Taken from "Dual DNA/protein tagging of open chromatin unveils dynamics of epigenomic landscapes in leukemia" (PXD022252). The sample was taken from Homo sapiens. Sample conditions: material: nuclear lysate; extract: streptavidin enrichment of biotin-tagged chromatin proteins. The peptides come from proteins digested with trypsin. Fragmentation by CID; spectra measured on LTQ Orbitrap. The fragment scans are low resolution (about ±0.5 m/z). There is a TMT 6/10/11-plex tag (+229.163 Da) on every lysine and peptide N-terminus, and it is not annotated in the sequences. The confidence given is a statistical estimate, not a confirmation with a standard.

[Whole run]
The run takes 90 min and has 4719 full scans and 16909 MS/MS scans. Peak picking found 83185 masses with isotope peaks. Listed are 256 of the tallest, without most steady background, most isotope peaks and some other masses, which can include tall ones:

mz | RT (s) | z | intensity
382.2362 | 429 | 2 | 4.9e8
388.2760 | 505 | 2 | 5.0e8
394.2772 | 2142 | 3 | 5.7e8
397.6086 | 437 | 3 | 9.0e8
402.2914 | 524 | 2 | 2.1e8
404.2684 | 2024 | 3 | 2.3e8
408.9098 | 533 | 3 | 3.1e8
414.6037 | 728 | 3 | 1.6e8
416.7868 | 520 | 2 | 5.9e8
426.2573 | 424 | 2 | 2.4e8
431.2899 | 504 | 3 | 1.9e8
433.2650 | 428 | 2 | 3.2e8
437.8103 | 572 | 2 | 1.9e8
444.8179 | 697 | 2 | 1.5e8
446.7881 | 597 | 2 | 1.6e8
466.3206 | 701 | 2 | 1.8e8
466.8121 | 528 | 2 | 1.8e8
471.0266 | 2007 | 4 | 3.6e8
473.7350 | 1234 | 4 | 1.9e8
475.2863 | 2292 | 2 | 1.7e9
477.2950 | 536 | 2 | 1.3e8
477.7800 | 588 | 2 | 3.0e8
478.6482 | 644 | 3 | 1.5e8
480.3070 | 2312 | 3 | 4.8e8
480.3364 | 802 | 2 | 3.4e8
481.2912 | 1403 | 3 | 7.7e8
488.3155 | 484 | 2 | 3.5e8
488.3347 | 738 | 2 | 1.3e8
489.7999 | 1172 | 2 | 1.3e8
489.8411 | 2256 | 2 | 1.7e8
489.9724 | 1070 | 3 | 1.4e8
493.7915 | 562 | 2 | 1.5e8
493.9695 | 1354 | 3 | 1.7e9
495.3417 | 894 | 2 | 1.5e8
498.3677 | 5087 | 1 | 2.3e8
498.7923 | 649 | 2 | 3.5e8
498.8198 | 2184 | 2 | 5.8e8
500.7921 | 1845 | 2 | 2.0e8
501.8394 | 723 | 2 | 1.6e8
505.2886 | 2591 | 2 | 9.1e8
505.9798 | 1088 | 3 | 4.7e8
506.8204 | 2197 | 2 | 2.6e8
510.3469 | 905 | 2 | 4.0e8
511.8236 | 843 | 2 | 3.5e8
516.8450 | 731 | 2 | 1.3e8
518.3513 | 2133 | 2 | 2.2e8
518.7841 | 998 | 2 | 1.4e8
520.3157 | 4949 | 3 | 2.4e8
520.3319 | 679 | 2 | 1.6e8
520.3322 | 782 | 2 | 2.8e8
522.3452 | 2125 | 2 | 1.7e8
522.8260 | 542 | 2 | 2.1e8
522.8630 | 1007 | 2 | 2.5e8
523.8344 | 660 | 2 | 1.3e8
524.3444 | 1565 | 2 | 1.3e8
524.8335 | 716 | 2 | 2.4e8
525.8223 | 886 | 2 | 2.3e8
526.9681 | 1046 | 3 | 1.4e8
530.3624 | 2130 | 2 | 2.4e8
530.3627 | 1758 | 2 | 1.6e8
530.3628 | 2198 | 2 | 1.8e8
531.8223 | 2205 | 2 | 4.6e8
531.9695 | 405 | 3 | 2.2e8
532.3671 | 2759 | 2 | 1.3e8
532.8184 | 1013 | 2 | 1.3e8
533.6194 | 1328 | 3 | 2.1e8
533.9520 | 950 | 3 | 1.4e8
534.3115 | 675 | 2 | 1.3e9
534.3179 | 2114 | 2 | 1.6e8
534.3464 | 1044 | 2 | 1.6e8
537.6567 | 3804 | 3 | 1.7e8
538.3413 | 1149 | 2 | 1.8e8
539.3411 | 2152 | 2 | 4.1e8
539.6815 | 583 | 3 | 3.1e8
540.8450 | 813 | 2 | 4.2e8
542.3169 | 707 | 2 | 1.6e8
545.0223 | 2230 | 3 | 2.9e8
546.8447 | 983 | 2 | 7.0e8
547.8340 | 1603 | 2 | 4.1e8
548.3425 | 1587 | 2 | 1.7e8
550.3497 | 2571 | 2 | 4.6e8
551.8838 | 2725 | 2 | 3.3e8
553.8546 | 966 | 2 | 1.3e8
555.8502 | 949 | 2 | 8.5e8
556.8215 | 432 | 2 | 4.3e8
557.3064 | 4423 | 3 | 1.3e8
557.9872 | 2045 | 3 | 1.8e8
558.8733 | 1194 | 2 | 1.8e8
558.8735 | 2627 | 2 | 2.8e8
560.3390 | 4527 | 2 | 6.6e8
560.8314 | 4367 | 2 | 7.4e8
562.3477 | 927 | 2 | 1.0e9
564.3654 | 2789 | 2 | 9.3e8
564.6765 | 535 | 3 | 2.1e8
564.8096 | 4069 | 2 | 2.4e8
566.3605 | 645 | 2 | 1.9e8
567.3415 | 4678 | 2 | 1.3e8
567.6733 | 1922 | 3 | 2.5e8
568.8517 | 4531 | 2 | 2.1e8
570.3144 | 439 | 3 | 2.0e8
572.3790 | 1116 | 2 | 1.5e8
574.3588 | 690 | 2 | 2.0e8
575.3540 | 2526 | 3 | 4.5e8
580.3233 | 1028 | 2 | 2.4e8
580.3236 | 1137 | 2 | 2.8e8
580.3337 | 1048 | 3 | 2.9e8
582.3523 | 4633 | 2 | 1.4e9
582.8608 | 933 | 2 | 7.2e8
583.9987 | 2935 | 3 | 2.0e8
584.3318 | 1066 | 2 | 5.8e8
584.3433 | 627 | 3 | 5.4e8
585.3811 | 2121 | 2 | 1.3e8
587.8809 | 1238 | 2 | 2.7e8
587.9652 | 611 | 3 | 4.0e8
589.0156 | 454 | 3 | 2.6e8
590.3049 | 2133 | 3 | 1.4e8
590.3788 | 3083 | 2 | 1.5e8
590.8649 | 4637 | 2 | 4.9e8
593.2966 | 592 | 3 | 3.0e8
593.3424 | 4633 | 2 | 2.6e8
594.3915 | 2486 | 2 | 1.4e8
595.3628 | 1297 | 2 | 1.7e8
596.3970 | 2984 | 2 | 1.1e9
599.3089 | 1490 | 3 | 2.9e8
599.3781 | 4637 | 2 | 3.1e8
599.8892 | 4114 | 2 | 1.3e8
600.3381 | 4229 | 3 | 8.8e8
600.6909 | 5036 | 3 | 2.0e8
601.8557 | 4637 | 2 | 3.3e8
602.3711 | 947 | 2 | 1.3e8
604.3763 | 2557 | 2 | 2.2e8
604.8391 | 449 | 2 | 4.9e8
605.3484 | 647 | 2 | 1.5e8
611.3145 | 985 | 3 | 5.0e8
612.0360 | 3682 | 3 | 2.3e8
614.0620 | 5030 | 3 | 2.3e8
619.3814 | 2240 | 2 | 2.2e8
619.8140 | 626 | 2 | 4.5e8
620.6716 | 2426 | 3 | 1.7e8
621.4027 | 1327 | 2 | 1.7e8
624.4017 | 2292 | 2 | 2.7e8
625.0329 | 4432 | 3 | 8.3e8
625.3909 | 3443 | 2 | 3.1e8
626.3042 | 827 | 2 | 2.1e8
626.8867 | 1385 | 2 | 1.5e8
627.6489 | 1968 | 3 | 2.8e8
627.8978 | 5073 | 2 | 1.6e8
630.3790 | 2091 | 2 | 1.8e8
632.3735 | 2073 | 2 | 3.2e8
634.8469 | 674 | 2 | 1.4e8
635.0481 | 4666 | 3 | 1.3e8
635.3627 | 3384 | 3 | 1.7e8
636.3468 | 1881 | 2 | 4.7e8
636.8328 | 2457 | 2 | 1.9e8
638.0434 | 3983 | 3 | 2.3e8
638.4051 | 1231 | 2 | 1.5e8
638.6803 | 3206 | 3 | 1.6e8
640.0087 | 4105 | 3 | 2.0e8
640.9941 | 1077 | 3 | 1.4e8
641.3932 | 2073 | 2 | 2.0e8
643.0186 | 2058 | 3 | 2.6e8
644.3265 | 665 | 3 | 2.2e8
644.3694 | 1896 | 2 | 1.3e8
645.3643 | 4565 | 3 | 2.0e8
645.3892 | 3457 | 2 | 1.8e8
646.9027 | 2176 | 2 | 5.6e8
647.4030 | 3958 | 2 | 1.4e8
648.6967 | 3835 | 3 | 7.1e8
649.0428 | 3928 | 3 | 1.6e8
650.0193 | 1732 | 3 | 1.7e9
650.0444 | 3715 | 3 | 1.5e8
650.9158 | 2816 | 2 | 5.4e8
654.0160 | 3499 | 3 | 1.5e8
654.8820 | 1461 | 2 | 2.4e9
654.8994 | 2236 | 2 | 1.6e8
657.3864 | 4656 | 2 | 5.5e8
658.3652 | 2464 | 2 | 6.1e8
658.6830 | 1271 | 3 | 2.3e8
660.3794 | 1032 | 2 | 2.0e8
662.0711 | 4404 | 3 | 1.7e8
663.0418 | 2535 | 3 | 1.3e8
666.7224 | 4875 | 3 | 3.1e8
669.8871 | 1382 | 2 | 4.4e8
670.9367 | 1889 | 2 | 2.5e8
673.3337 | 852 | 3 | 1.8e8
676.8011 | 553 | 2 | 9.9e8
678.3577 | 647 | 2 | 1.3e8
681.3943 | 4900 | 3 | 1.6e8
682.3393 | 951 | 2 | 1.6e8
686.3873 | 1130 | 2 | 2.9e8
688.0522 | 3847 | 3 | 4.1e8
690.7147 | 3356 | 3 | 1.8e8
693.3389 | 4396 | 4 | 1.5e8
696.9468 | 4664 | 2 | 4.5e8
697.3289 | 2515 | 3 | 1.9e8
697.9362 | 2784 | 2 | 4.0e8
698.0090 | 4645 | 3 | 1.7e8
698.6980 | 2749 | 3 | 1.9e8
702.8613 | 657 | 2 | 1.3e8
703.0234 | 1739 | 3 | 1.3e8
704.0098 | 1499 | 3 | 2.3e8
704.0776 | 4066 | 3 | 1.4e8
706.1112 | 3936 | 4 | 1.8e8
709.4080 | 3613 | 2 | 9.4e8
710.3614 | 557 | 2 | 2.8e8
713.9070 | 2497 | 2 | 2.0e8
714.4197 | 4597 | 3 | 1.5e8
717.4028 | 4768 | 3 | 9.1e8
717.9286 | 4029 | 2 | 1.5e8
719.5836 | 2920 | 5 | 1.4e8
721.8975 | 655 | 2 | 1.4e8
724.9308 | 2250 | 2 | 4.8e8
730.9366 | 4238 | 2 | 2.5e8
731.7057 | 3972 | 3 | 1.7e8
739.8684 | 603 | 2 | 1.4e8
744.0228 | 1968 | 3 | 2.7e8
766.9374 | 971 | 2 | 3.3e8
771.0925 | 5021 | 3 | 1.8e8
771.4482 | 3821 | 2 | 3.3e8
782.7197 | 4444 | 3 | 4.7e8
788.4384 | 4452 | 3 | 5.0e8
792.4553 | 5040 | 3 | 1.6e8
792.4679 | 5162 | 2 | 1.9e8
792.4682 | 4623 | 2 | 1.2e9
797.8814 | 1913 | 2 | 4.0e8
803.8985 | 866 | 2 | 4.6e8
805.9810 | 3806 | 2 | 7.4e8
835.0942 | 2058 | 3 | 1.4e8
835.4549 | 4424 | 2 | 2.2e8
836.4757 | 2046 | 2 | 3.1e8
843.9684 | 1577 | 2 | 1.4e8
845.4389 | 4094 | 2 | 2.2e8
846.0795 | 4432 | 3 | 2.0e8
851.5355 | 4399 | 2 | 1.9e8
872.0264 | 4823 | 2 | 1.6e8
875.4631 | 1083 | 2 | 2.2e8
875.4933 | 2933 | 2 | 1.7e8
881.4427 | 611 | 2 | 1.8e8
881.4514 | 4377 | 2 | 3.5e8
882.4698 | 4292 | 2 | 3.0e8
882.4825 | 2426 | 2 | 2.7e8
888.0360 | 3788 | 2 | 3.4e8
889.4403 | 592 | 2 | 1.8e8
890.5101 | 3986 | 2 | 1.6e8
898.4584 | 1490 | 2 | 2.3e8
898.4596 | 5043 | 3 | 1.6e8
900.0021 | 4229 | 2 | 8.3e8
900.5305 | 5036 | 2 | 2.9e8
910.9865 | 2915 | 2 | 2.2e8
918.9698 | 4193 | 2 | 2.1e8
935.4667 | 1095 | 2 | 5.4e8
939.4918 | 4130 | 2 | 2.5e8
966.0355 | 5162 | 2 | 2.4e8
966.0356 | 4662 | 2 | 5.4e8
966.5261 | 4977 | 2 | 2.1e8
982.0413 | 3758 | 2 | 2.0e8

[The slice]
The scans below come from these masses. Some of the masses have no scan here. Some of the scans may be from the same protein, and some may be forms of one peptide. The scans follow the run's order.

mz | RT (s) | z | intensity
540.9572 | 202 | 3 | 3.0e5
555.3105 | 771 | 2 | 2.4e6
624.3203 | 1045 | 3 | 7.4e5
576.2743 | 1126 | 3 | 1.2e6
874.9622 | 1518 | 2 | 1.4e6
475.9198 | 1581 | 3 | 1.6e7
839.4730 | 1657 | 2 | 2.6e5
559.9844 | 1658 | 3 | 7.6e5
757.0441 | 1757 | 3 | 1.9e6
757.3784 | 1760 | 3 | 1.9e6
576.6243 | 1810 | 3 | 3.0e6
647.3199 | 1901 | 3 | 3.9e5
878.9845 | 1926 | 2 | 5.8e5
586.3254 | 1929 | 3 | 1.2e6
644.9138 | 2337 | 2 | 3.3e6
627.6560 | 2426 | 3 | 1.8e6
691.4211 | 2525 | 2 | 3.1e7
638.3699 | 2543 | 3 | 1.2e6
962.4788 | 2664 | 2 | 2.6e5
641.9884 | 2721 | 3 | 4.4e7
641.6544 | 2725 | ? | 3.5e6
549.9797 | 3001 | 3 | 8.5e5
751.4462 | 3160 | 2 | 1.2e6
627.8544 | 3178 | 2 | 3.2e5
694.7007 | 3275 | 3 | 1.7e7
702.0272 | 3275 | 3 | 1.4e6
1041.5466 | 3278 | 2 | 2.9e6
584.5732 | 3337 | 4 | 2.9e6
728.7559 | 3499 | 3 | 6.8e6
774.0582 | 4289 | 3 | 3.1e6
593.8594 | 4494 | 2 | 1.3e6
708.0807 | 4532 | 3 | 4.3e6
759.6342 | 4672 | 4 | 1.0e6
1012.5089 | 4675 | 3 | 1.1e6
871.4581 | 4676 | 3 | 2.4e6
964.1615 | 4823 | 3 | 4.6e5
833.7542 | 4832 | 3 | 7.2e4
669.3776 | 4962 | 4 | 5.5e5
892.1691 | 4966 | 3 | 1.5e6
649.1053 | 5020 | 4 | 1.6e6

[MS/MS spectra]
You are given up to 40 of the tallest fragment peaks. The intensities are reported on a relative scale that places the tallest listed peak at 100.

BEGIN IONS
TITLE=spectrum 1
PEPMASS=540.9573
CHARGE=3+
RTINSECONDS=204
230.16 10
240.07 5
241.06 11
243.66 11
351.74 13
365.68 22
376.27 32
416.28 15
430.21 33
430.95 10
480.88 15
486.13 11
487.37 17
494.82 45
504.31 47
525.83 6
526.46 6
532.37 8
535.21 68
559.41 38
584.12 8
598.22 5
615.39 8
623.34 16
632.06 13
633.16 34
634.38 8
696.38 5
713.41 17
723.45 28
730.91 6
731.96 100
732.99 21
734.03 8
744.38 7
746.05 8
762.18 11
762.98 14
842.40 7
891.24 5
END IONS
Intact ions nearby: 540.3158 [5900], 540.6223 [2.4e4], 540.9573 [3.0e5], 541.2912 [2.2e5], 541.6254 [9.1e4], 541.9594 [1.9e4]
Labelled peaks:
376.27,y1 +K
504.31,y2 +Q
633.16,y3 +E
762.18,y4 +E
891.24,y5 +E
365.68,b4(2+)
430.21,b5(2+) +E
494.82,b6(2+) +E
559.41,b7(2+) +E
623.34,b8(2+) +Q
744.38,y4-H2O
842.40,b5-NH3
535.21,parent-H2O(3+)
Candidate sequences:
* RSQEEEEQK (99%)

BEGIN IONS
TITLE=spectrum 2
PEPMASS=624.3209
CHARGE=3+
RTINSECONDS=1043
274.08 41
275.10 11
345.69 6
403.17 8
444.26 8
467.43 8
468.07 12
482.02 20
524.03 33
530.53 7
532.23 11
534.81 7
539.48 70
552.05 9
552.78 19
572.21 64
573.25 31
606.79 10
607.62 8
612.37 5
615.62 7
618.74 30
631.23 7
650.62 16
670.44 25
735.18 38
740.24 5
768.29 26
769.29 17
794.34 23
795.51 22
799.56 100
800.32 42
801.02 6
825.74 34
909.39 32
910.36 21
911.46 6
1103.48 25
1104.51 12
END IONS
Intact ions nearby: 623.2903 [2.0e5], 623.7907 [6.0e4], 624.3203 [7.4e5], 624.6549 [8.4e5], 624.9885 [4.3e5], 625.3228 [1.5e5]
Labelled peaks:
274.08,y2 +VR
403.17,y3 +E
532.23,y4 +E
631.23,y5 +V
794.34,y6 +Y
909.39,y7 +D
524.03,y8(2+) +H
1103.48,y9 +G
552.05,y9(2+)
650.62,y11(2+) +PV
444.26,b2 +DV
572.21,b3 +Q
768.29,b5 +PV
482.02,b7(2+) +GH
539.48,b8(2+) +D
670.44,b10(2+) +YV
735.18,b11(2+) +E
799.56,b12(2+) +E
573.25,b3+i
769.29,b5+i
910.36,y7+i
1104.51,y9+i
Candidate sequences:
* DVQPVGHDYVEEVR (99%)

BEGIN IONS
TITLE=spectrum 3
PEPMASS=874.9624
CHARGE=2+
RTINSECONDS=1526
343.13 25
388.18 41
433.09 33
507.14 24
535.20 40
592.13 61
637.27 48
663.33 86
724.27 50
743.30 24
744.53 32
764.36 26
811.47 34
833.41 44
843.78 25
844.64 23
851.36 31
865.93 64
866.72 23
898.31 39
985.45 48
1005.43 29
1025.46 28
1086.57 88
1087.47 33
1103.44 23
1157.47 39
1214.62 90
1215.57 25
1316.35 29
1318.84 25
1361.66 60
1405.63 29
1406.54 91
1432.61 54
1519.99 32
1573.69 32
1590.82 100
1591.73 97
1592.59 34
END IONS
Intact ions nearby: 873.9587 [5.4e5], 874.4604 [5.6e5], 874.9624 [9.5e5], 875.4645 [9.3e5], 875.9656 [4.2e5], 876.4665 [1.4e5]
Labelled peaks:
433.09,y2 +GK
637.27,y4 +GF
724.27,y5 +S
811.47,y6 +S
898.31,y7 +S
985.45,y8 +S
1086.57,y9 +T
1157.47,y10 +A
1214.62,y11 +G
1361.66,y12 +F
1432.61,y13 +A
388.18,b2 +SA
535.20,b3 +F
592.13,b4 +G
663.33,b5 +A
764.36,b6 +T
851.36,b7 +S
1025.46,b9 +SS
1316.35,b12 +SGF
833.41,b7-H2O
507.14,a3
865.93,parent-H2O(2+)
1087.47,y9+i
1215.57,y11+i
Candidate sequences:
* SAFGATSSSSGFGK (99%)

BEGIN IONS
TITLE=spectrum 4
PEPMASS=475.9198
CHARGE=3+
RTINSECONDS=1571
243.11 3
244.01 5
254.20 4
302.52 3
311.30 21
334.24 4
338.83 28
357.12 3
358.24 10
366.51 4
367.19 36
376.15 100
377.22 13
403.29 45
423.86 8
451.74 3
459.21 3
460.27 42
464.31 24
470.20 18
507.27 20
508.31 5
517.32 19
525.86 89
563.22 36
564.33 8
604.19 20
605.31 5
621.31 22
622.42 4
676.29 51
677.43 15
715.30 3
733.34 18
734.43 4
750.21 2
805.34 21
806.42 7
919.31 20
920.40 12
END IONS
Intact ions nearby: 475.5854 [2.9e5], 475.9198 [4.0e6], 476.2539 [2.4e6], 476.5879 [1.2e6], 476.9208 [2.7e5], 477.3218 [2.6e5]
Labelled peaks:
376.15,y1 +K
507.27,y2 +M
254.20,y2(2+)
621.31,y3 +N
311.30,y3(2+)
750.21,y4 +E
563.22,b3 +DSM
676.29,b4 +I
338.83,b4(2+)
805.34,b5 +E
403.29,b5(2+)
919.31,b6 +N
460.27,b6(2+)
525.86,b7(2+) +M
358.24,y1-H2O
604.19,y3-NH3
733.34,y4-NH3
470.20,parent-H2O(3+)
377.22,y1+i
508.31,y2+i
564.33,b3+i
605.31,y3-NH3+i
622.42,y3+i
677.43,b4+i
734.43,y4-NH3+i
806.42,b5+i
920.40,b6+i
Candidate sequences:
* DSMIENMK (99%)

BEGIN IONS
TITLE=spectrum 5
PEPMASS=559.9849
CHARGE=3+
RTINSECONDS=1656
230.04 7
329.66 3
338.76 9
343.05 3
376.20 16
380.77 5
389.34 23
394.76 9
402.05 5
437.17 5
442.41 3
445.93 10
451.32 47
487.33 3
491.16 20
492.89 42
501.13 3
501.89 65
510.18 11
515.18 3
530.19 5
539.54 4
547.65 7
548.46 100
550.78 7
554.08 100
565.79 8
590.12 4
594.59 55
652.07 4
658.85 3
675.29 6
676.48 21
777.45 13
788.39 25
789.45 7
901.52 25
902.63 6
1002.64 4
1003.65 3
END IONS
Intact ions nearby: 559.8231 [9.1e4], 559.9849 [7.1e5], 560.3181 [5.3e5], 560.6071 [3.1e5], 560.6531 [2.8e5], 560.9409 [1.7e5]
Labelled peaks:
376.20,y1 +K
491.16,y2 +D
548.46,y3 +G
676.48,y4 +Q
338.76,y4(2+)
777.45,y5 +T
389.34,y5(2+)
445.93,y6(2+) +L
675.29,b5
788.39,b6 +L
394.76,b6(2+)
901.52,b7 +L
451.32,b7(2+)
1002.64,b8 +T
501.89,b8(2+)
565.79,b9(2+) +Q
594.59,b10(2+) +G
442.41,b7-H2O(2+)
492.89,b8-H2O(2+)
554.08,parent-H2O(3+)
789.45,b6+i
902.63,b7+i
Candidate sequences:
* STAEGLLTQGDK (99%)

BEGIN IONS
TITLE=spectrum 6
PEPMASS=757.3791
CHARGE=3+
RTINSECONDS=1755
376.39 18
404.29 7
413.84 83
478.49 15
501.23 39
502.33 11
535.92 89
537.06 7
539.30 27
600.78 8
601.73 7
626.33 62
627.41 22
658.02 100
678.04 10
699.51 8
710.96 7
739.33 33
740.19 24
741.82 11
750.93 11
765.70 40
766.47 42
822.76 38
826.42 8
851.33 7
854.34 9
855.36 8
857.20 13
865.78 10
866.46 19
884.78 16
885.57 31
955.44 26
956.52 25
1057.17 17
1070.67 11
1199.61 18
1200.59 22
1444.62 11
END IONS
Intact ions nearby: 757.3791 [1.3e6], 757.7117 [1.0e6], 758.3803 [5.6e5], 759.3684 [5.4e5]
Labelled peaks:
376.39,y1 +K
539.30,y2 +Y
626.33,y3 +S
739.33,y4 +I
854.34,y5 +D
884.78,y13(2+)
501.23,b2 +RD
826.42,b5 +PLD
413.84,b5(2+)
765.70,b11(2+)
822.76,b12(2+) +I
865.78,b13(2+) +S
699.51,b10-H2O(2+)
478.49,b6(2+) or y6(2+)
535.92,y7(2+) or b7(2+)
600.78,y8(2+) or b8(2+)
658.02,y9(2+) or b9(2+)
857.20,b13-H2O(2+) or b13-NH3(2+)
955.44,b6 or y6
1070.67,y7 or b7
1199.61,y8 or b8
750.93,parent-H2O(3+)
502.33,b2+i
627.41,y3+i
Candidate sequences:
* RDPLDEDEDTDISYK at M+1 (99%)

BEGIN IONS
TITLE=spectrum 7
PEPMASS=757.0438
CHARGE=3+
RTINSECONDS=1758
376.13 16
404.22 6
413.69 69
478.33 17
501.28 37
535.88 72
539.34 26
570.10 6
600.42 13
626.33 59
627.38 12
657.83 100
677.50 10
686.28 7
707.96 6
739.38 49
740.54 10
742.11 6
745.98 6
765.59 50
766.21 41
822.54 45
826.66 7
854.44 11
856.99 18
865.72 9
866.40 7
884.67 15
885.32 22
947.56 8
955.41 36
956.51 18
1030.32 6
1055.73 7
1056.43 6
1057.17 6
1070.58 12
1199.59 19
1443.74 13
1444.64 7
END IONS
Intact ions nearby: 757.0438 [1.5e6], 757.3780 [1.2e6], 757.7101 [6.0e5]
Labelled peaks:
376.13,y1 +K
539.34,y2 +Y
626.33,y3 +S
739.38,y4 +I
854.44,y5 +D
1443.74,y10
885.32,y13(2+) +PLD
501.28,b2 +RD
413.69,b5(2+) +PLD
765.59,b11(2+)
822.54,b12(2+) +I
865.72,b13(2+) +S
947.56,b14(2+) +Y
856.99,b13-H2O(2+)
478.33,b6(2+) or y6(2+)
535.88,y7(2+) or b7(2+)
600.42,y8(2+) or b8(2+)
657.83,y9(2+) or b9(2+)
955.41,b6 or y6
1070.58,y7 or b7
1199.59,y8 or b8
627.38,y3+i
740.54,y4+i
1444.64,y10+i
Candidate sequences:
* RDPLDEDEDTDISYK (99%)

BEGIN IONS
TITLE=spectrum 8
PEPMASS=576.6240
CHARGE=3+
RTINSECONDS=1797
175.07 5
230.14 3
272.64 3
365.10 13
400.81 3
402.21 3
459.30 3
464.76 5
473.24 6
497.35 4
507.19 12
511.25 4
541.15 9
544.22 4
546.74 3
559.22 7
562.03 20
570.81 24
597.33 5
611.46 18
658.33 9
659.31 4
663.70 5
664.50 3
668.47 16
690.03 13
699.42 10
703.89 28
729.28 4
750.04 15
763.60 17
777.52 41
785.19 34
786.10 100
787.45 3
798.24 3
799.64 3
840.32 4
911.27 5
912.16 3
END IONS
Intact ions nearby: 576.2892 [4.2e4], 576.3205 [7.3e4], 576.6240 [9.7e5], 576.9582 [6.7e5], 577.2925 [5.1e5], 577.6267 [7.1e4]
Labelled peaks:
175.07,y1 +R
507.19,y4 +NAF
663.70,y14(2+)
699.42,y15(2+) +A
402.21,b2 +TA
473.24,b3 +A
544.22,b4 +A
611.46,b12(2+)
668.47,b13(2+) +N
703.89,b14(2+) +A
777.52,b15(2+) +F
840.32,y8-NH3
365.10,y6(2+) or b6(2+)
658.33,b5 or y5
570.81,parent-H2O(3+)
Candidate sequences:
* TAAANAAAGAAENAFR with a sodium ion in place of a proton (+21.982 Da); the site is not settled (90%)

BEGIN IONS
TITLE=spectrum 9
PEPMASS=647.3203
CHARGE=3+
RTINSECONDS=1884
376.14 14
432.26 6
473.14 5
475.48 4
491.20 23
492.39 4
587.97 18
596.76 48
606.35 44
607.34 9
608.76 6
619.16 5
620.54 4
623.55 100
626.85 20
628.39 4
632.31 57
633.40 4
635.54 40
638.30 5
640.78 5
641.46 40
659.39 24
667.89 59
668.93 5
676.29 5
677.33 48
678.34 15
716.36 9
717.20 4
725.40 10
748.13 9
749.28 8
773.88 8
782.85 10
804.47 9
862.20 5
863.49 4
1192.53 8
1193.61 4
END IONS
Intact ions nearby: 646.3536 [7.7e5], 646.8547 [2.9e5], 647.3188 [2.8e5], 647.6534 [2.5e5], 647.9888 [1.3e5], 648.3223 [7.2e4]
Labelled peaks:
376.14,y1 +K
491.20,y2 +D
606.35,y3 +D
677.33,y4 +A
748.13,y5 +A
676.29,b4
862.20,b5 +W
1192.53,b8 +N(deam)NT
596.76,b8(2+)
632.31,b9(2+) +A
667.89,b10(2+) +A
725.40,b11(2+) +D
782.85,b12(2+) +D
587.97,b8-H2O(2+)
716.36,b11-H2O(2+)
773.88,b12-H2O(2+)
641.46,parent-H2O(3+)
492.39,y2+i
607.34,y3+i
678.34,y4+i
1193.61,b8+i
Candidate sequences:
* LGEM(ox)WN(deam)NTAADDK (40%)
* LGEM(ox)WNN(deam)TAADDK (40%)
* LGEMW(ox)N(deam)NTAADDK (10%)
Positional isomers that this scan does not fully resolve.

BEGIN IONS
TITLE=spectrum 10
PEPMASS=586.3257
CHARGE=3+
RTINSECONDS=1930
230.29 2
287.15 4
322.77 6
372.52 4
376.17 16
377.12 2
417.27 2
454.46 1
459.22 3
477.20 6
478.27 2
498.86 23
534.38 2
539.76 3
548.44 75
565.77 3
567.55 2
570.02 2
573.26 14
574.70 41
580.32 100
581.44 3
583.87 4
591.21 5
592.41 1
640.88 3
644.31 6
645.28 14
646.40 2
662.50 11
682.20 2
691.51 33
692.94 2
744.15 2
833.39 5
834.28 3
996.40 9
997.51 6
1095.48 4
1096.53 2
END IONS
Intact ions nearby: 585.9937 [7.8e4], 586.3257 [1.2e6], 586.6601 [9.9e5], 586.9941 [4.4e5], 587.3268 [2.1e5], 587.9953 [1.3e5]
Labelled peaks:
376.17,y1 +K
477.20,y2 +T
591.21,y3 +N
662.50,y4 +A
645.28,b4
833.39,b6 +GM
996.40,b7 +Y
498.86,b7(2+)
1095.48,b8 +V
548.44,b8(2+)
583.87,b9(2+) +A
640.88,b10(2+) +N
691.51,b11(2+) +T
459.22,y2-H2O
573.26,y3-H2O
644.31,y4-H2O
574.70,b9-H2O(2+)
580.32,parent-H2O(3+)
377.12,y1+i
478.27,y2+i
592.41,y3+i
646.40,b4+i
834.28,b6+i
997.51,b7+i
1096.53,b8+i
Candidate sequences:
* LNSTGMYVANTK (99%)

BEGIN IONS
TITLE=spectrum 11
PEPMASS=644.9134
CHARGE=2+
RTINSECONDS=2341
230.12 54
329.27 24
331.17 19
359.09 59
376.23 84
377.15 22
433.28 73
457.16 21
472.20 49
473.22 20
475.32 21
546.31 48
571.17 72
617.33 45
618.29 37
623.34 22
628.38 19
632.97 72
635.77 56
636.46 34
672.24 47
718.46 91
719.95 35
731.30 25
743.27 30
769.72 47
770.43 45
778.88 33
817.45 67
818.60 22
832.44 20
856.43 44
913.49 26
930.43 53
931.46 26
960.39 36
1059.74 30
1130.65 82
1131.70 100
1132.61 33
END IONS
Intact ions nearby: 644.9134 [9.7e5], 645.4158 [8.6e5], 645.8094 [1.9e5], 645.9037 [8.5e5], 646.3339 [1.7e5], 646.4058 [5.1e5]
Labelled peaks:
376.23,y1 +K
433.28,y2 +G
546.31,y3 +L
617.33,y4 +A
718.46,y5 +T
817.45,y6 +V
930.43,y7 +I
359.09,b1 +E
472.20,b2 +I
571.17,b3 +V
672.24,b4 +T
743.27,b5 +A
856.43,b6 +L
913.49,b7 +G
331.17,a1
635.77,parent-H2O(2+)
377.15,y1+i
473.22,b2+i
818.60,y6+i
931.46,y7+i
Candidate sequences:
* EIVTALGK (99%)

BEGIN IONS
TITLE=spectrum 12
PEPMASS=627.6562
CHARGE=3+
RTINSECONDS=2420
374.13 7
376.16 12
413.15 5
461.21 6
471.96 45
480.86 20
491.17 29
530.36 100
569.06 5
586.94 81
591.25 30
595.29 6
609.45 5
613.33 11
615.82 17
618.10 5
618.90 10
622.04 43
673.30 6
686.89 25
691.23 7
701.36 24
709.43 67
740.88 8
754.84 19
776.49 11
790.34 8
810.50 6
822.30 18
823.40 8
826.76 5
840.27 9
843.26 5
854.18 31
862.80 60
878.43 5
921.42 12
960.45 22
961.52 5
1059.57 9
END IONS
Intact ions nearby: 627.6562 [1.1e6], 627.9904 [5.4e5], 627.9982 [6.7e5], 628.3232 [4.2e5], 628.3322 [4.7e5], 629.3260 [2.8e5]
Labelled peaks:
376.16,y3 +NSR
491.17,y4 +D
709.43,y6 +SM
822.30,y7 +L
921.42,y8 +V
461.21,y8(2+)
673.30,b4
960.45,b7 +TSV
480.86,b7(2+)
1059.57,b8 +V
586.94,b9(2+) +L
810.50,b13(2+)
854.18,b14(2+) +S
691.23,y6-H2O
471.96,b7-H2O(2+)
686.89,b11-H2O(2+)
530.36,b8(2+) or a3
823.40,y7+i
961.52,b7+i
Candidate sequences:
* QISDTSVVLSMDNSR (99%)

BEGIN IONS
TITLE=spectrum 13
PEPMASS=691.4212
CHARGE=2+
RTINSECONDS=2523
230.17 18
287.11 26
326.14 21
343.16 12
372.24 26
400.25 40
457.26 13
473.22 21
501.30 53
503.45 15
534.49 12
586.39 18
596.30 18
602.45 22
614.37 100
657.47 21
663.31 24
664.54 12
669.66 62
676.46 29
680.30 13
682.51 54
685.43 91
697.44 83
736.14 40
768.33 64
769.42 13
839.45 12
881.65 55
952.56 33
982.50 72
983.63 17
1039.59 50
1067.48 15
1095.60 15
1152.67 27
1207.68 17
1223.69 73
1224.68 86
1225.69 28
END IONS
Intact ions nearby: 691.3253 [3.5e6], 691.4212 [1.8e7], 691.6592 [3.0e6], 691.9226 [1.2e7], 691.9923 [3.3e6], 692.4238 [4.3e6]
Labelled peaks:
343.16,y3 +PAR
697.44,y7
768.33,y8 +A
881.65,y9 +L
982.50,y10 +T
1095.60,y11 +L
287.11,b1 +G
400.25,b2 +L
501.30,b3 +T
614.37,b4 +L
685.43,b5 +A
839.45,b7 +PG
952.56,b8 +L
1039.59,b9 +S
1207.68,b11 +PA
326.14,y3-NH3
680.30,y7-NH3
596.30,b4-H2O
372.24,a2
473.22,a3
586.39,a4
657.47,a5
682.51,parent-H2O(2+)
769.42,y8+i
983.63,y10+i
Candidate sequences:
* GLTLAPGLSPAR (99%)

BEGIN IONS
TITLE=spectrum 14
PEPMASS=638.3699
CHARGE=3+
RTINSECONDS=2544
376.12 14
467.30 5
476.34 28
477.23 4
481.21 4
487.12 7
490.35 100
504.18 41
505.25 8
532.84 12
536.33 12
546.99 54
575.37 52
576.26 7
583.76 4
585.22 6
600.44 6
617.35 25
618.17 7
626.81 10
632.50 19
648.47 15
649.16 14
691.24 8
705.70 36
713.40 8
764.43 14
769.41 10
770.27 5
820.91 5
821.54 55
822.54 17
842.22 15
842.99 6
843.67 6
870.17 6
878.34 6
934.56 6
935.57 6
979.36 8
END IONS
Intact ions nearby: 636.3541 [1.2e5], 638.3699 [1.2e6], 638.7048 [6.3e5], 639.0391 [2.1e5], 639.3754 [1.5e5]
Labelled peaks:
376.12,y1 +K
504.18,y2 +Q
617.35,y3 +L
764.43,y4 +F
821.54,y5 +G
934.56,y6 +L
536.33,y7(2+) +H
585.22,b3 +QNI
713.40,b4 +Q
842.22,b5 +E
979.36,b6 +H
490.35,b6(2+)
546.99,b7(2+) +L
575.37,b8(2+) +G
649.16,b9(2+) +F
705.70,b10(2+) +L
487.12,y2-NH3
769.41,b11(2+) or y11-H2O(2+)
632.50,parent-H2O(3+)
505.25,y2+i
618.17,y3+i
822.54,y5+i
Candidate sequences:
* QNIQEHLGFLQK (99%)

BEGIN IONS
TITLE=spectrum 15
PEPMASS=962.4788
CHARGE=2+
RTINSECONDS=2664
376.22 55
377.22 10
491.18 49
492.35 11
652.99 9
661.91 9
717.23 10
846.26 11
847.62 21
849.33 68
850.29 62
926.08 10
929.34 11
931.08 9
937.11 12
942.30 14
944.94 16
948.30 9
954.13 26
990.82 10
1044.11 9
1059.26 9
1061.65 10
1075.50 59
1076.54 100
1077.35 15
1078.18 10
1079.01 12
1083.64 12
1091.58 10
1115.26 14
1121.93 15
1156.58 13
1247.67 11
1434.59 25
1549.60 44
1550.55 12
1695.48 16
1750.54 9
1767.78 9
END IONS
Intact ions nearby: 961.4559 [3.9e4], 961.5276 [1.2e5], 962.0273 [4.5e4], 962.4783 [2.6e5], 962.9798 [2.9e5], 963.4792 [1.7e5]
Labelled peaks:
376.22,y1 +K
491.18,y2 +D
849.33,y6
846.26,b5
1075.50,b7 +NN(deam)
1247.67,b9 +TA
942.30,b6-H2O
377.22,y1+i
492.35,y2+i
Candidate sequences:
* LGEMWNN(deam)TAADDK (30%)

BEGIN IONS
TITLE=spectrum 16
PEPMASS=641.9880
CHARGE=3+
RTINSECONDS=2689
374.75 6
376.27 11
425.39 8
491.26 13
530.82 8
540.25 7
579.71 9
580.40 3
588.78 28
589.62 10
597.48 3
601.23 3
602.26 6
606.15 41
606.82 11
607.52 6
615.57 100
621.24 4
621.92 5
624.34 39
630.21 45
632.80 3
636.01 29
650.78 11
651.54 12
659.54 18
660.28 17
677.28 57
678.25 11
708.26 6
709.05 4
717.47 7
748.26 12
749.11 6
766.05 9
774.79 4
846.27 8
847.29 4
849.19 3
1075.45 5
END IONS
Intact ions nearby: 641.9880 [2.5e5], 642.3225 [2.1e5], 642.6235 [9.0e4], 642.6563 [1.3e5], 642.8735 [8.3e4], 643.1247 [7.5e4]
Labelled peaks:
376.27,y1 +K
491.26,y2 +D
606.15,y3 +D
677.28,y4 +A
748.26,y5 +A
374.75,y5(2+)
849.19,y6 +T
425.39,y6(2+)
632.80,y9(2+) +WNN(deam)
846.27,b5
1075.45,b7 +NN(deam)
588.78,b8(2+) +T
624.34,b9(2+) +A
717.47,b11(2+) +AD
774.79,b12(2+) +D
530.82,y8-H2O(2+)
579.71,b8-H2O(2+)
615.57,b9-H2O(2+)
650.78,b10-H2O(2+)
708.26,b11-H2O(2+)
766.05,b12-H2O(2+)
636.01,parent-H2O(3+)
678.25,y4+i
749.11,y5+i
847.29,b5+i
Candidate sequences:
* LGEMWNN(deam)TAADDK (55%)
* LGEMWN(deam)NTAADDK (45%)
Positional isomers that this scan does not fully resolve.

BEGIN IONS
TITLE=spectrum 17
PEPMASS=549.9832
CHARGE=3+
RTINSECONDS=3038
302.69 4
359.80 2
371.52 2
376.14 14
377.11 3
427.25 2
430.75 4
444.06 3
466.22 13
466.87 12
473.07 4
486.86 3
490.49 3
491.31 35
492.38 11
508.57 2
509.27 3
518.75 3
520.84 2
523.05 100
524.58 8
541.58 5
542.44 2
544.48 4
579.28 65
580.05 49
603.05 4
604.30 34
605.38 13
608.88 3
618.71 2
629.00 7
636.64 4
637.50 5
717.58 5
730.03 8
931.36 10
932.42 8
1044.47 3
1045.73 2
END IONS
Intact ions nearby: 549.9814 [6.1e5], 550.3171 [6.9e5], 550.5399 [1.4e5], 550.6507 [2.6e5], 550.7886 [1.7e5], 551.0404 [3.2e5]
Labelled peaks:
376.14,y1 +K
491.31,y2 +D
604.30,y3 +I
302.69,y3(2+)
717.58,y4 +I
430.75,b5(2+)
931.36,b6 +A
466.22,b6(2+)
1044.47,b7 +I
523.05,b7(2+)
579.28,b8(2+) +I
492.38,y2+i
605.38,y3+i
Candidate sequences:
* FPQEEAIIDK (99%)

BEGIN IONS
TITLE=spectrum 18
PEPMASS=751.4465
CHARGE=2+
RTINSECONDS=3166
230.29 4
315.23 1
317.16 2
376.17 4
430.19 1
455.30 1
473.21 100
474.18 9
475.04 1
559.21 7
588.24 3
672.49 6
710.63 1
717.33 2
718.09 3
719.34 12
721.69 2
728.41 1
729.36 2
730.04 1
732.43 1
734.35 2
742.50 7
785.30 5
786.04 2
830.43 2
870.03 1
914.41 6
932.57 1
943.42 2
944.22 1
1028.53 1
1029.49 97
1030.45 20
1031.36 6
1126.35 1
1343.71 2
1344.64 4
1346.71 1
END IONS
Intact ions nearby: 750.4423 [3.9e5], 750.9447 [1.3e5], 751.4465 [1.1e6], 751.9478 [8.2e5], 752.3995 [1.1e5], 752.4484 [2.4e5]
Labelled peaks:
376.17,y1 +K
473.21,y2 +P
588.24,y3 +D
830.43,y5 +LE
943.42,y6 +L
430.19,b2 +SL
559.21,b3 +E
672.49,b4 +L
785.30,b5 +L
914.41,b6 +E
1029.49,b7 +D
742.50,parent-H2O(2+)
474.18,y2+i
1030.45,b7+i
Candidate sequences:
* SLELLEDPK (99%)

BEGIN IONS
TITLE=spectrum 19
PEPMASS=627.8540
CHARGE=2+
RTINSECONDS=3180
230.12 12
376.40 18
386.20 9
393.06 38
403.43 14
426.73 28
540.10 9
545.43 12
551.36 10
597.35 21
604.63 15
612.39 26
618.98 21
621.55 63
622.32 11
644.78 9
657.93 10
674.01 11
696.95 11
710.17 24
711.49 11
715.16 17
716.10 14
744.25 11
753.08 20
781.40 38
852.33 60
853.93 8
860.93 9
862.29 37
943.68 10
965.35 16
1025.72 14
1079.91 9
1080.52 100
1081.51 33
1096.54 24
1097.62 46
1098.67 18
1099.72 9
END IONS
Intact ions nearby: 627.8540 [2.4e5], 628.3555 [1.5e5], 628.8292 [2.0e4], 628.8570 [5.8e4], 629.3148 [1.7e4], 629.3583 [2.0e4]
Labelled peaks:
715.16,y7
862.29,y8 +F
393.06,b1 +Y
540.10,b2 +F
597.35,b3 +G
710.17,b4 +I
781.40,b5 +A
852.33,b6 +A
965.35,b7 +L
1080.52,b8 +D
618.98,parent-H2O(2+)
1081.51,b8+i
Candidate sequences:
* YFGIAALDR (99%)

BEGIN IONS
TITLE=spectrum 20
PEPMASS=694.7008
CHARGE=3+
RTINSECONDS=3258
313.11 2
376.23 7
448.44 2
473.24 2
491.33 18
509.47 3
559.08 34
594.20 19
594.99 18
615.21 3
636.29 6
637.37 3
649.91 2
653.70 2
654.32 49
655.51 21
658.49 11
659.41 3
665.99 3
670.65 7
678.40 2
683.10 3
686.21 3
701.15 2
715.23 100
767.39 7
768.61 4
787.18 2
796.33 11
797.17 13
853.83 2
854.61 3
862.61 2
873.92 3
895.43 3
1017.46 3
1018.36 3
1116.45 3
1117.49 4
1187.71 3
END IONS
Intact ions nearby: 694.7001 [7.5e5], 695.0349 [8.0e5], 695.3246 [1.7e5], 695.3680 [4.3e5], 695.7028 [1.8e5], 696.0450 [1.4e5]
Labelled peaks:
376.23,y1 +K
491.33,y2 +D
654.32,y3 +Y
767.39,y4 +I
895.43,y5 +Q
615.21,b3 +QAW
686.21,b4 +A
1017.46,b7 +TDD
1116.45,b8 +V
559.08,b8(2+)
594.20,b9(2+) +A
658.49,b10(2+) +Q
715.23,b11(2+) +I
796.33,b12(2+) +Y
473.24,y2-H2O
636.29,y3-H2O
655.51,y3+i
Candidate sequences:
* QAWATDDVAQIYDK (99%)

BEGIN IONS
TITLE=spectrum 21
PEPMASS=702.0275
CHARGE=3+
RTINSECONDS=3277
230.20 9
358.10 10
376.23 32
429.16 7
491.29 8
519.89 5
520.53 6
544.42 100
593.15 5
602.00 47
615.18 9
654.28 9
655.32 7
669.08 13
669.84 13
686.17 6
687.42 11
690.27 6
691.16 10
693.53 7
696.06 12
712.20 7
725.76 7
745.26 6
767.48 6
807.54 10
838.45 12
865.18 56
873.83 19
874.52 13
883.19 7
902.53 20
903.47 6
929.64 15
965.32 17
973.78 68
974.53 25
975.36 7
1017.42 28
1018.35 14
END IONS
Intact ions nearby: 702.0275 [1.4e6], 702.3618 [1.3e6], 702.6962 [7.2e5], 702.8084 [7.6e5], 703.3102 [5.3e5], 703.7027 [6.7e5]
Labelled peaks: no assignments
Candidate sequences: unidentified

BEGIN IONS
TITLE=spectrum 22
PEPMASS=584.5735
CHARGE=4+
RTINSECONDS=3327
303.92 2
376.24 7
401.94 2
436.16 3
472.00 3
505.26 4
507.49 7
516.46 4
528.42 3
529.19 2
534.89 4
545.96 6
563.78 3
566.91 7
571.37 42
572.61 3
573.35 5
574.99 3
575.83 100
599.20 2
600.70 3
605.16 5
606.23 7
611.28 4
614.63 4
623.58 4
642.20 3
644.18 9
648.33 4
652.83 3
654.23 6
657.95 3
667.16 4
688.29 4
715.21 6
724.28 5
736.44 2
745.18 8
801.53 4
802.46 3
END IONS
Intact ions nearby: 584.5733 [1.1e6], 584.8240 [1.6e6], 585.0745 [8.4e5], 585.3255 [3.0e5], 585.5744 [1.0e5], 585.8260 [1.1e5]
Labelled peaks:
376.24,y1 +K
505.26,y2 +E
606.23,y3 +T
745.18,b12(2+)
644.18,b10-H2O(2+) or b10-NH3(2+)
Candidate sequences:
* EQLDSSNSTIAILQTEK (99%)

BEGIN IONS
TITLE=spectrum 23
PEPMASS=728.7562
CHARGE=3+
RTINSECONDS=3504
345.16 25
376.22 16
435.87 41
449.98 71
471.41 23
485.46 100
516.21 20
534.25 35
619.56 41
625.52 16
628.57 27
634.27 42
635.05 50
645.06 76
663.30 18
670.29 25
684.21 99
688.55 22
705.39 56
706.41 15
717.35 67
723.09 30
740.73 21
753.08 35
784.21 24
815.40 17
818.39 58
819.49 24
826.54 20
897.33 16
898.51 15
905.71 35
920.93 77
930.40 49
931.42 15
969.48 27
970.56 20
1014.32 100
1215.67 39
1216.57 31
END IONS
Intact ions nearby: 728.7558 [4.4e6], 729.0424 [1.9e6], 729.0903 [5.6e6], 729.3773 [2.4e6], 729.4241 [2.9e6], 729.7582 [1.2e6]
Labelled peaks:
705.39,y6
818.39,y7 +L
516.21,y9(2+) +NV
1215.67,y11 +PS
920.93,y15(2+)
345.16,b1 +D
449.98,b4(2+) +KPV
969.48,b5 +A
485.46,b5(2+)
634.27,b8(2+) +PSN
684.21,b9(2+) +V
740.73,b10(2+) +L
784.21,b11(2+) +S
625.52,b8-H2O(2+)
723.09,parent-H2O(3+)
706.41,y6+i
819.49,y7+i
970.56,b5+i
1216.57,y11+i
Candidate sequences:
* DKPVAPSNVLSMAQLR (99%)

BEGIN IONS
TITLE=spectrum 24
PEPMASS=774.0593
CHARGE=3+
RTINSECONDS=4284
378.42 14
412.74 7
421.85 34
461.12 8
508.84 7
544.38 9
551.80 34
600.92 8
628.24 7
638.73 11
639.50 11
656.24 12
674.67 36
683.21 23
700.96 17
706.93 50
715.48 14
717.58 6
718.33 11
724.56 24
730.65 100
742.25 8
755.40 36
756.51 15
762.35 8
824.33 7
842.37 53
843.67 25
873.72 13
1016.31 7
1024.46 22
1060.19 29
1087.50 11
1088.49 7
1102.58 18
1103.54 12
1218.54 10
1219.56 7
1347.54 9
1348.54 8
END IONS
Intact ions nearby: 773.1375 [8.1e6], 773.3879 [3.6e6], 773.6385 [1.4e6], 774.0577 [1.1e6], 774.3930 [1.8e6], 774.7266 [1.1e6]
Labelled peaks:
1218.54,y12
656.24,b6
755.40,b7 +V
378.42,b7(2+)
842.37,b8 +S
421.85,b8(2+)
1102.58,b10 +PY
551.80,b10(2+)
724.56,b13(2+) +PTF
873.72,b16(2+) +NPS
1024.46,b19(2+) +SDV
715.48,b13-H2O(2+)
628.24,a6
756.51,b7+i
1103.54,b10+i
1219.56,y12+i
Candidate sequences:
* GGPGSAVSPYPTFNPSSDVAAL (60%)

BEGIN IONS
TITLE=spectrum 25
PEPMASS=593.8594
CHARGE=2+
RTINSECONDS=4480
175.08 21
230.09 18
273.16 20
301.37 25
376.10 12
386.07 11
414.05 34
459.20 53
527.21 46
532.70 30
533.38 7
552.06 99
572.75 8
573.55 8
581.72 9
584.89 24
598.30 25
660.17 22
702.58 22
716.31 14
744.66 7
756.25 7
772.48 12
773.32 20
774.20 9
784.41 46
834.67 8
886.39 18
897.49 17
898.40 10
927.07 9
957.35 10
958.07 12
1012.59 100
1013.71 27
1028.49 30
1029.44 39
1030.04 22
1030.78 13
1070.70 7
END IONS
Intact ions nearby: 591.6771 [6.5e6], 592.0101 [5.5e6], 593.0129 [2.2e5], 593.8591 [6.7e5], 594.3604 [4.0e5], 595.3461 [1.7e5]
Labelled peaks:
175.08,y1 +R
660.17,y5
773.32,y6 +L
886.39,y7 +L
414.05,b2 +AL
527.21,b3 +L
598.30,b4 +A
784.41,b5 +W
897.49,b6 +L
1012.59,b7 +D
756.25,y6-NH3
273.16,a1
386.07,a2 or y3-NH3
584.89,parent-H2O(2+)
774.20,y6+i
898.40,b6+i
1013.71,b7+i
Candidate sequences:
* ALLAWLDR (99%)

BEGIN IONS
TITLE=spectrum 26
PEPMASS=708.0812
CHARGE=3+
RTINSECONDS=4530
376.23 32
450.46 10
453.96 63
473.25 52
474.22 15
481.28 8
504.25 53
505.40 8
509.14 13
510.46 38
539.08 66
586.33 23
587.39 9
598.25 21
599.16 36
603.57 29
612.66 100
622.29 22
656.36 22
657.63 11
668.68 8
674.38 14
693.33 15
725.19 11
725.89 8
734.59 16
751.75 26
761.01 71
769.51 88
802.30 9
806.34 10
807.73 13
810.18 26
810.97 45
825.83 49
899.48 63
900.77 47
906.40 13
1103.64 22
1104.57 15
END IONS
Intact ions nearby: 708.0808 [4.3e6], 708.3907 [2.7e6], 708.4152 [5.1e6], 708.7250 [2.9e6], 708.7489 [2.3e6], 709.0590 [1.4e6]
Labelled peaks:
376.23,y1 +K
473.25,y2 +P
586.33,y3 +I
802.30,y5 +TD
899.48,y6 +P
450.46,y6(2+)
1103.64,y8 +GF
656.36,b4
906.40,b6 +LH
453.96,b6(2+)
510.46,b7(2+) +I
539.08,b8(2+) +G
612.66,b9(2+) +F
825.83,b13(2+)
603.57,b9-H2O(2+)
474.22,y2+i
587.39,y3+i
1104.57,y8+i
Candidate sequences:
* SPLELHIGFPTDIPK (99%)

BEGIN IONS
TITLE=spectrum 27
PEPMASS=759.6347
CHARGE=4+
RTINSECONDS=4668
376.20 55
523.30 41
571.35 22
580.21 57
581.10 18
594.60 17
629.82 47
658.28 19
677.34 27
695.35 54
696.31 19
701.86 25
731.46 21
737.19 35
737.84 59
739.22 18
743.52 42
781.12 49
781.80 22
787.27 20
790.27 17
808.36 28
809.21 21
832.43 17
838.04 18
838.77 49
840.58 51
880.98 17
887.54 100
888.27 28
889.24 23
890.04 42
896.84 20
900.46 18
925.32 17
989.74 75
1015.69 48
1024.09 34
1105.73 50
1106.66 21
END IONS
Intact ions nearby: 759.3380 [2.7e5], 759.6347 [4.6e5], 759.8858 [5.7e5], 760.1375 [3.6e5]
Labelled peaks:
376.20,y1 +K
523.30,y2 +F
580.21,y3 +G
695.35,y4 +D
808.36,y5 +I
925.32,y15(2+)
571.35,b3 +VEL
658.28,b4 +S
787.27,b5 +E
900.46,b6 +I
701.86,b12(2+)
840.58,b14(2+) +NY
896.84,b15(2+) +I
989.74,b17(2+) +NA
677.34,y4-H2O
1024.09,b18-H2O(2+)
1105.73,b19-H2O(2+)
581.10,y3+i
696.31,y4+i
Candidate sequences:
* VELSEIN(deam)GDAGSNYINASYIDGFK (90%)

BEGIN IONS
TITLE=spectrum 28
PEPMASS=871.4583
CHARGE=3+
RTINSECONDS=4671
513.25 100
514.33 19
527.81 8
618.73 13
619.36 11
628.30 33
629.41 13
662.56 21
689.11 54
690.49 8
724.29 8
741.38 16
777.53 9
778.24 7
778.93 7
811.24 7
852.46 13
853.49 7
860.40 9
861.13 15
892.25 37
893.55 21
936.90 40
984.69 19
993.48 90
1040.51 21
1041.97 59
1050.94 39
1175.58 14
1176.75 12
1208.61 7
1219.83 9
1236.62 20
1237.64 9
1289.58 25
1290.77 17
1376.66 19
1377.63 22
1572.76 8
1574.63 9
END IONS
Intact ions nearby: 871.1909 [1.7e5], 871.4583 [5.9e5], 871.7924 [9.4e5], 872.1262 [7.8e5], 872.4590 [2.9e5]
Labelled peaks:
513.25,y4
628.30,y5 +D
741.38,y6 +L
1040.51,y9 +GNQ
1236.62,y11 +PV
618.73,y11(2+)
662.56,y12(2+) +S
861.13,y15(2+) +PWN
690.49,b4
777.53,b5 +S
1175.58,b8 +DPW
1289.58,b9 +N
1376.66,b10 +S
689.11,b10(2+)
1572.76,b12 +PV
936.90,b15(2+) +GNQ
993.48,b16(2+) +L
1050.94,b17(2+) +D
1219.83,b20(2+) +PIQ
724.29,y6-NH3
1041.97,b17-H2O(2+)
514.33,y4+i
629.41,y5+i
1176.75,b8+i
1237.64,y11+i
1290.77,b9+i
Candidate sequences:
* LLAYSDPWNSPVGNQLDPIQR (99%)

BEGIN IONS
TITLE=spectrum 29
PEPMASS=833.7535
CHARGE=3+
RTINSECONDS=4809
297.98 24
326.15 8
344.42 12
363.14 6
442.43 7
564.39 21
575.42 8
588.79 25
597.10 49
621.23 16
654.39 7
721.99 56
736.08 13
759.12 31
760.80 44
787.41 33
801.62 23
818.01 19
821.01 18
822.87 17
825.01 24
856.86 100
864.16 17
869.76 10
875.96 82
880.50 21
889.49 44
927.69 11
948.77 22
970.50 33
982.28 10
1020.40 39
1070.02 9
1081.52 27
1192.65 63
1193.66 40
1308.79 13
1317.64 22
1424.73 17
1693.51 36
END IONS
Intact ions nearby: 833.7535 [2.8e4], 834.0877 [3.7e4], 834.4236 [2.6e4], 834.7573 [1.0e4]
Labelled peaks: no assignments
Candidate sequences: none found

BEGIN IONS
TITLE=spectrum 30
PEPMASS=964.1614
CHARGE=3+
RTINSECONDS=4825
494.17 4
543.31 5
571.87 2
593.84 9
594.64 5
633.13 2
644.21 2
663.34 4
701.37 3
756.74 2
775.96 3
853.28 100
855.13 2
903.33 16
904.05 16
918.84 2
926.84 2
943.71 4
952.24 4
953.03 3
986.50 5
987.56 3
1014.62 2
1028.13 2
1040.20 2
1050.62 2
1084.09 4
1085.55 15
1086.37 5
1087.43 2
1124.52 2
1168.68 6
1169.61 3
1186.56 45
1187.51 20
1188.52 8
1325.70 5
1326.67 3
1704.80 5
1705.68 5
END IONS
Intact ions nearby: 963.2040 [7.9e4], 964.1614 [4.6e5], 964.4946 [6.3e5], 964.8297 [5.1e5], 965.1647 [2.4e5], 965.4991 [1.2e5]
Labelled peaks:
644.21,y6
1325.70,y12
663.34,y12(2+)
775.96,y14(2+) +PQ
1704.80,y16 +PG
853.28,y16(2+)
903.33,y17(2+) +T
701.37,b4
986.50,b7 +VDA
1085.55,b8 +V
543.31,b8(2+)
1186.56,b9 +T
593.84,b9(2+)
1168.68,b9-H2O
987.56,b7+i
1086.37,b8+i
1169.61,b9-H2O+i
1187.51,b9+i
1326.67,y12+i
1705.68,y16+i
Candidate sequences:
* GWDLVDAVTPGPQPTLEQLEEGGPR (90%)

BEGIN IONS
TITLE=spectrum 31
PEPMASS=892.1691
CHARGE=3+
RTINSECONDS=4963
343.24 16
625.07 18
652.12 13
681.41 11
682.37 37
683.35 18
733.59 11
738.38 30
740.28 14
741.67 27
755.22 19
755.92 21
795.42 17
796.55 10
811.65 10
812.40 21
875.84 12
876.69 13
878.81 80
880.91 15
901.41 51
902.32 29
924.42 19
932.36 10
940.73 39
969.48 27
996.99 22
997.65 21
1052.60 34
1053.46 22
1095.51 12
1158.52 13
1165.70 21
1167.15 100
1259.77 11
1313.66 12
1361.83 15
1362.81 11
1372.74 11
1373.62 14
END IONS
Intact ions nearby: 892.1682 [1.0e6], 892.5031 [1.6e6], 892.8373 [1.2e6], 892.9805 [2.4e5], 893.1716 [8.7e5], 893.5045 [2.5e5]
Labelled peaks:
682.37,y6
795.42,y7 +I
924.42,y8 +E
1052.60,y9 +Q
1165.70,y10 +L
652.12,y11(2+) +H
969.48,y16(2+)
343.24,b1 +L
738.38,b5
1095.51,b8 +PME
1372.74,b10 +YN
755.22,b11(2+) +H
812.40,b12(2+) +L
875.84,b13(2+) +Q
940.73,b14(2+) +E
996.99,b15(2+) +I
1158.52,b18(2+) +PII
683.35,y6+i
796.55,y7+i
1053.46,y9+i
Candidate sequences:
* LPAQVPMEYNHLQEIPIIALR (99%)

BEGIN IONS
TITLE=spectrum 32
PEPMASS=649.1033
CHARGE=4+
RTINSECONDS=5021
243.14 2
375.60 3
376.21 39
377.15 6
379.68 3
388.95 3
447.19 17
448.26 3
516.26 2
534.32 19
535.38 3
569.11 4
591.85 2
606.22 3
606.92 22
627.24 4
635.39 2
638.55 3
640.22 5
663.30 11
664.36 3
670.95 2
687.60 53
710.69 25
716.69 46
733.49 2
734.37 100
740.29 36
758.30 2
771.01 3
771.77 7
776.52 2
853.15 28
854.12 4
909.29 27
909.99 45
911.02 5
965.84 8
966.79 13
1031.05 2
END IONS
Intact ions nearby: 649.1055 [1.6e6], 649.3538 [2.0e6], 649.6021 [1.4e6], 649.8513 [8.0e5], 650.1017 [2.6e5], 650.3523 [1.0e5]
Labelled peaks:
376.21,y1 +K
447.19,y2 +A
534.32,y3 +S
663.30,y4 +E
776.52,y5 +L
388.95,y5(2+)
853.15,b14(2+)
909.29,b15(2+) +L
965.84,b16(2+) +L
516.26,y3-H2O
377.15,y1+i
448.26,y2+i
535.38,y3+i
664.36,y4+i
Candidate sequences:
* AGTLIMALHDSSDYLLESAK (99%)

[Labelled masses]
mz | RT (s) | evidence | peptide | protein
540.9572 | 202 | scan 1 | RSQEEEEQK | CHD2
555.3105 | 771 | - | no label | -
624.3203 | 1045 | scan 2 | DVQPVGHDYVEEVR | ZFR
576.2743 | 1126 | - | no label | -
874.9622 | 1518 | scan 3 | SAFGATSSSSGFGK | DDX42
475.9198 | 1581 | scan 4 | DSMIENMK | USO1
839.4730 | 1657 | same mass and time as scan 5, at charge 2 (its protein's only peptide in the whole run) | STAEGLLTQGDK | HSD17B7 (rests on one peptide)
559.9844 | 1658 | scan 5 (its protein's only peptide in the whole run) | STAEGLLTQGDK | HSD17B7 (rests on one peptide)
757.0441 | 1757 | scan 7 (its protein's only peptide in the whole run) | RDPLDEDEDTDISYK | SLC10A4 (rests on one peptide)
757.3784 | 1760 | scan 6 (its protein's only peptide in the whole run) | RDPLDEDEDTDISYK at M+1 | SLC10A4 (rests on one peptide)
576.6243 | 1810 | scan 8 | TAAANAAAGAAENAFR and a sodium ion in place of a proton (+21.982 Da), position not fixed by the fragments | SCAMP3
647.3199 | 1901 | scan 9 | LGEM(ox)WN(deam)NTAADDK (site uncertain) | HMGB1 (or a close relative)
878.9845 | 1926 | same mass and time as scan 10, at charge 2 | LNSTGMYVANTK | UBR4
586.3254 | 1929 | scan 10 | LNSTGMYVANTK | UBR4
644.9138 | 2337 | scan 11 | EIVTALGK | NSUN6
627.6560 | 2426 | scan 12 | QISDTSVVLSMDNSR | KRT8 (or a close relative)
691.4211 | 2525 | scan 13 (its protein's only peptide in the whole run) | GLTLAPGLSPAR | IRF2BP1 (rests on one peptide)
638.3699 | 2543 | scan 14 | QNIQEHLGFLQK | ATR
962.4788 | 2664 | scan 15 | LGEMWNN(deam)TAADDK (only a guess) | HMGB1 (or a close relative), if the peptide is right
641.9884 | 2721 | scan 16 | LGEMWNN(deam)TAADDK (site uncertain) | HMGB1 (or a close relative)
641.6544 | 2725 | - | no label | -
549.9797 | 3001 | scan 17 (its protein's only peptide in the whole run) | FPQEEAIIDK | RETSAT (rests on one peptide)
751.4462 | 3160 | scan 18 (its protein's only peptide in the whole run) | SLELLEDPK | NPLOC4 (rests on one peptide)
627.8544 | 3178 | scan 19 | YFGIAALDR | CNOT1
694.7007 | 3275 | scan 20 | QAWATDDVAQIYDK | CNOT1
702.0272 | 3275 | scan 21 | no label | -
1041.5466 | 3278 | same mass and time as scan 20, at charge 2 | QAWATDDVAQIYDK | CNOT1
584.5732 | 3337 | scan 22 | EQLDSSNSTIAILQTEK | USO1
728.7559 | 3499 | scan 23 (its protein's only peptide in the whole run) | DKPVAPSNVLSMAQLR | POLR3E (rests on one peptide)
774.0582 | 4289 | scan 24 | GGPGSAVSPYPTFNPSSDVAAL (uncertain) | ANXA1, if the peptide is right
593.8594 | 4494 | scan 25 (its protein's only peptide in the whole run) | ALLAWLDR | CNK3/IPCEF1 (or a close relative) (rests on one peptide)
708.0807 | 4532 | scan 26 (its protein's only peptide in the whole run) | SPLELHIGFPTDIPK | PHF1 (rests on one peptide)
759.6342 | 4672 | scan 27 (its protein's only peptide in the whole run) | VELSEIN(deam)GDAGSNYINASYIDGFK | PTPRC (rests on one peptide)
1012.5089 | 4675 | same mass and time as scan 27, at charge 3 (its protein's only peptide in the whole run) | VELSEIN(deam)GDAGSNYINASYIDGFK | PTPRC (rests on one peptide)
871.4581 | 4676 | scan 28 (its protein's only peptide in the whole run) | LLAYSDPWNSPVGNQLDPIQR | RANBP9 (rests on one peptide)
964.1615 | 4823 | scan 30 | GWDLVDAVTPGPQPTLEQLEEGGPR | INF2
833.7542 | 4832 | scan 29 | no label | -
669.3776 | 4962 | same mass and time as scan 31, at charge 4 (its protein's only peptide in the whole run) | LPAQVPMEYNHLQEIPIIALR | HERC2 (rests on one peptide)
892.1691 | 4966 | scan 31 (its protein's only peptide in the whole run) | LPAQVPMEYNHLQEIPIIALR | HERC2 (rests on one peptide)
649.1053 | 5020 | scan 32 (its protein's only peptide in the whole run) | AGTLIMALHDSSDYLLESAK | CERS2 (rests on one peptide)

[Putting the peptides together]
- Scans 4 and 22: 2 peptides of General vesicular transport factor p115 (USO1, O60763). These scans cover residues 757-764 and 876-892 of its 962 residues.
- Scans 19 and 20: 2 peptides of CCR4-NOT transcription complex subunit 1 (CNOT1, A5YKK6). These scans cover residues 952-960 and 1601-1614 of its 2376 residues.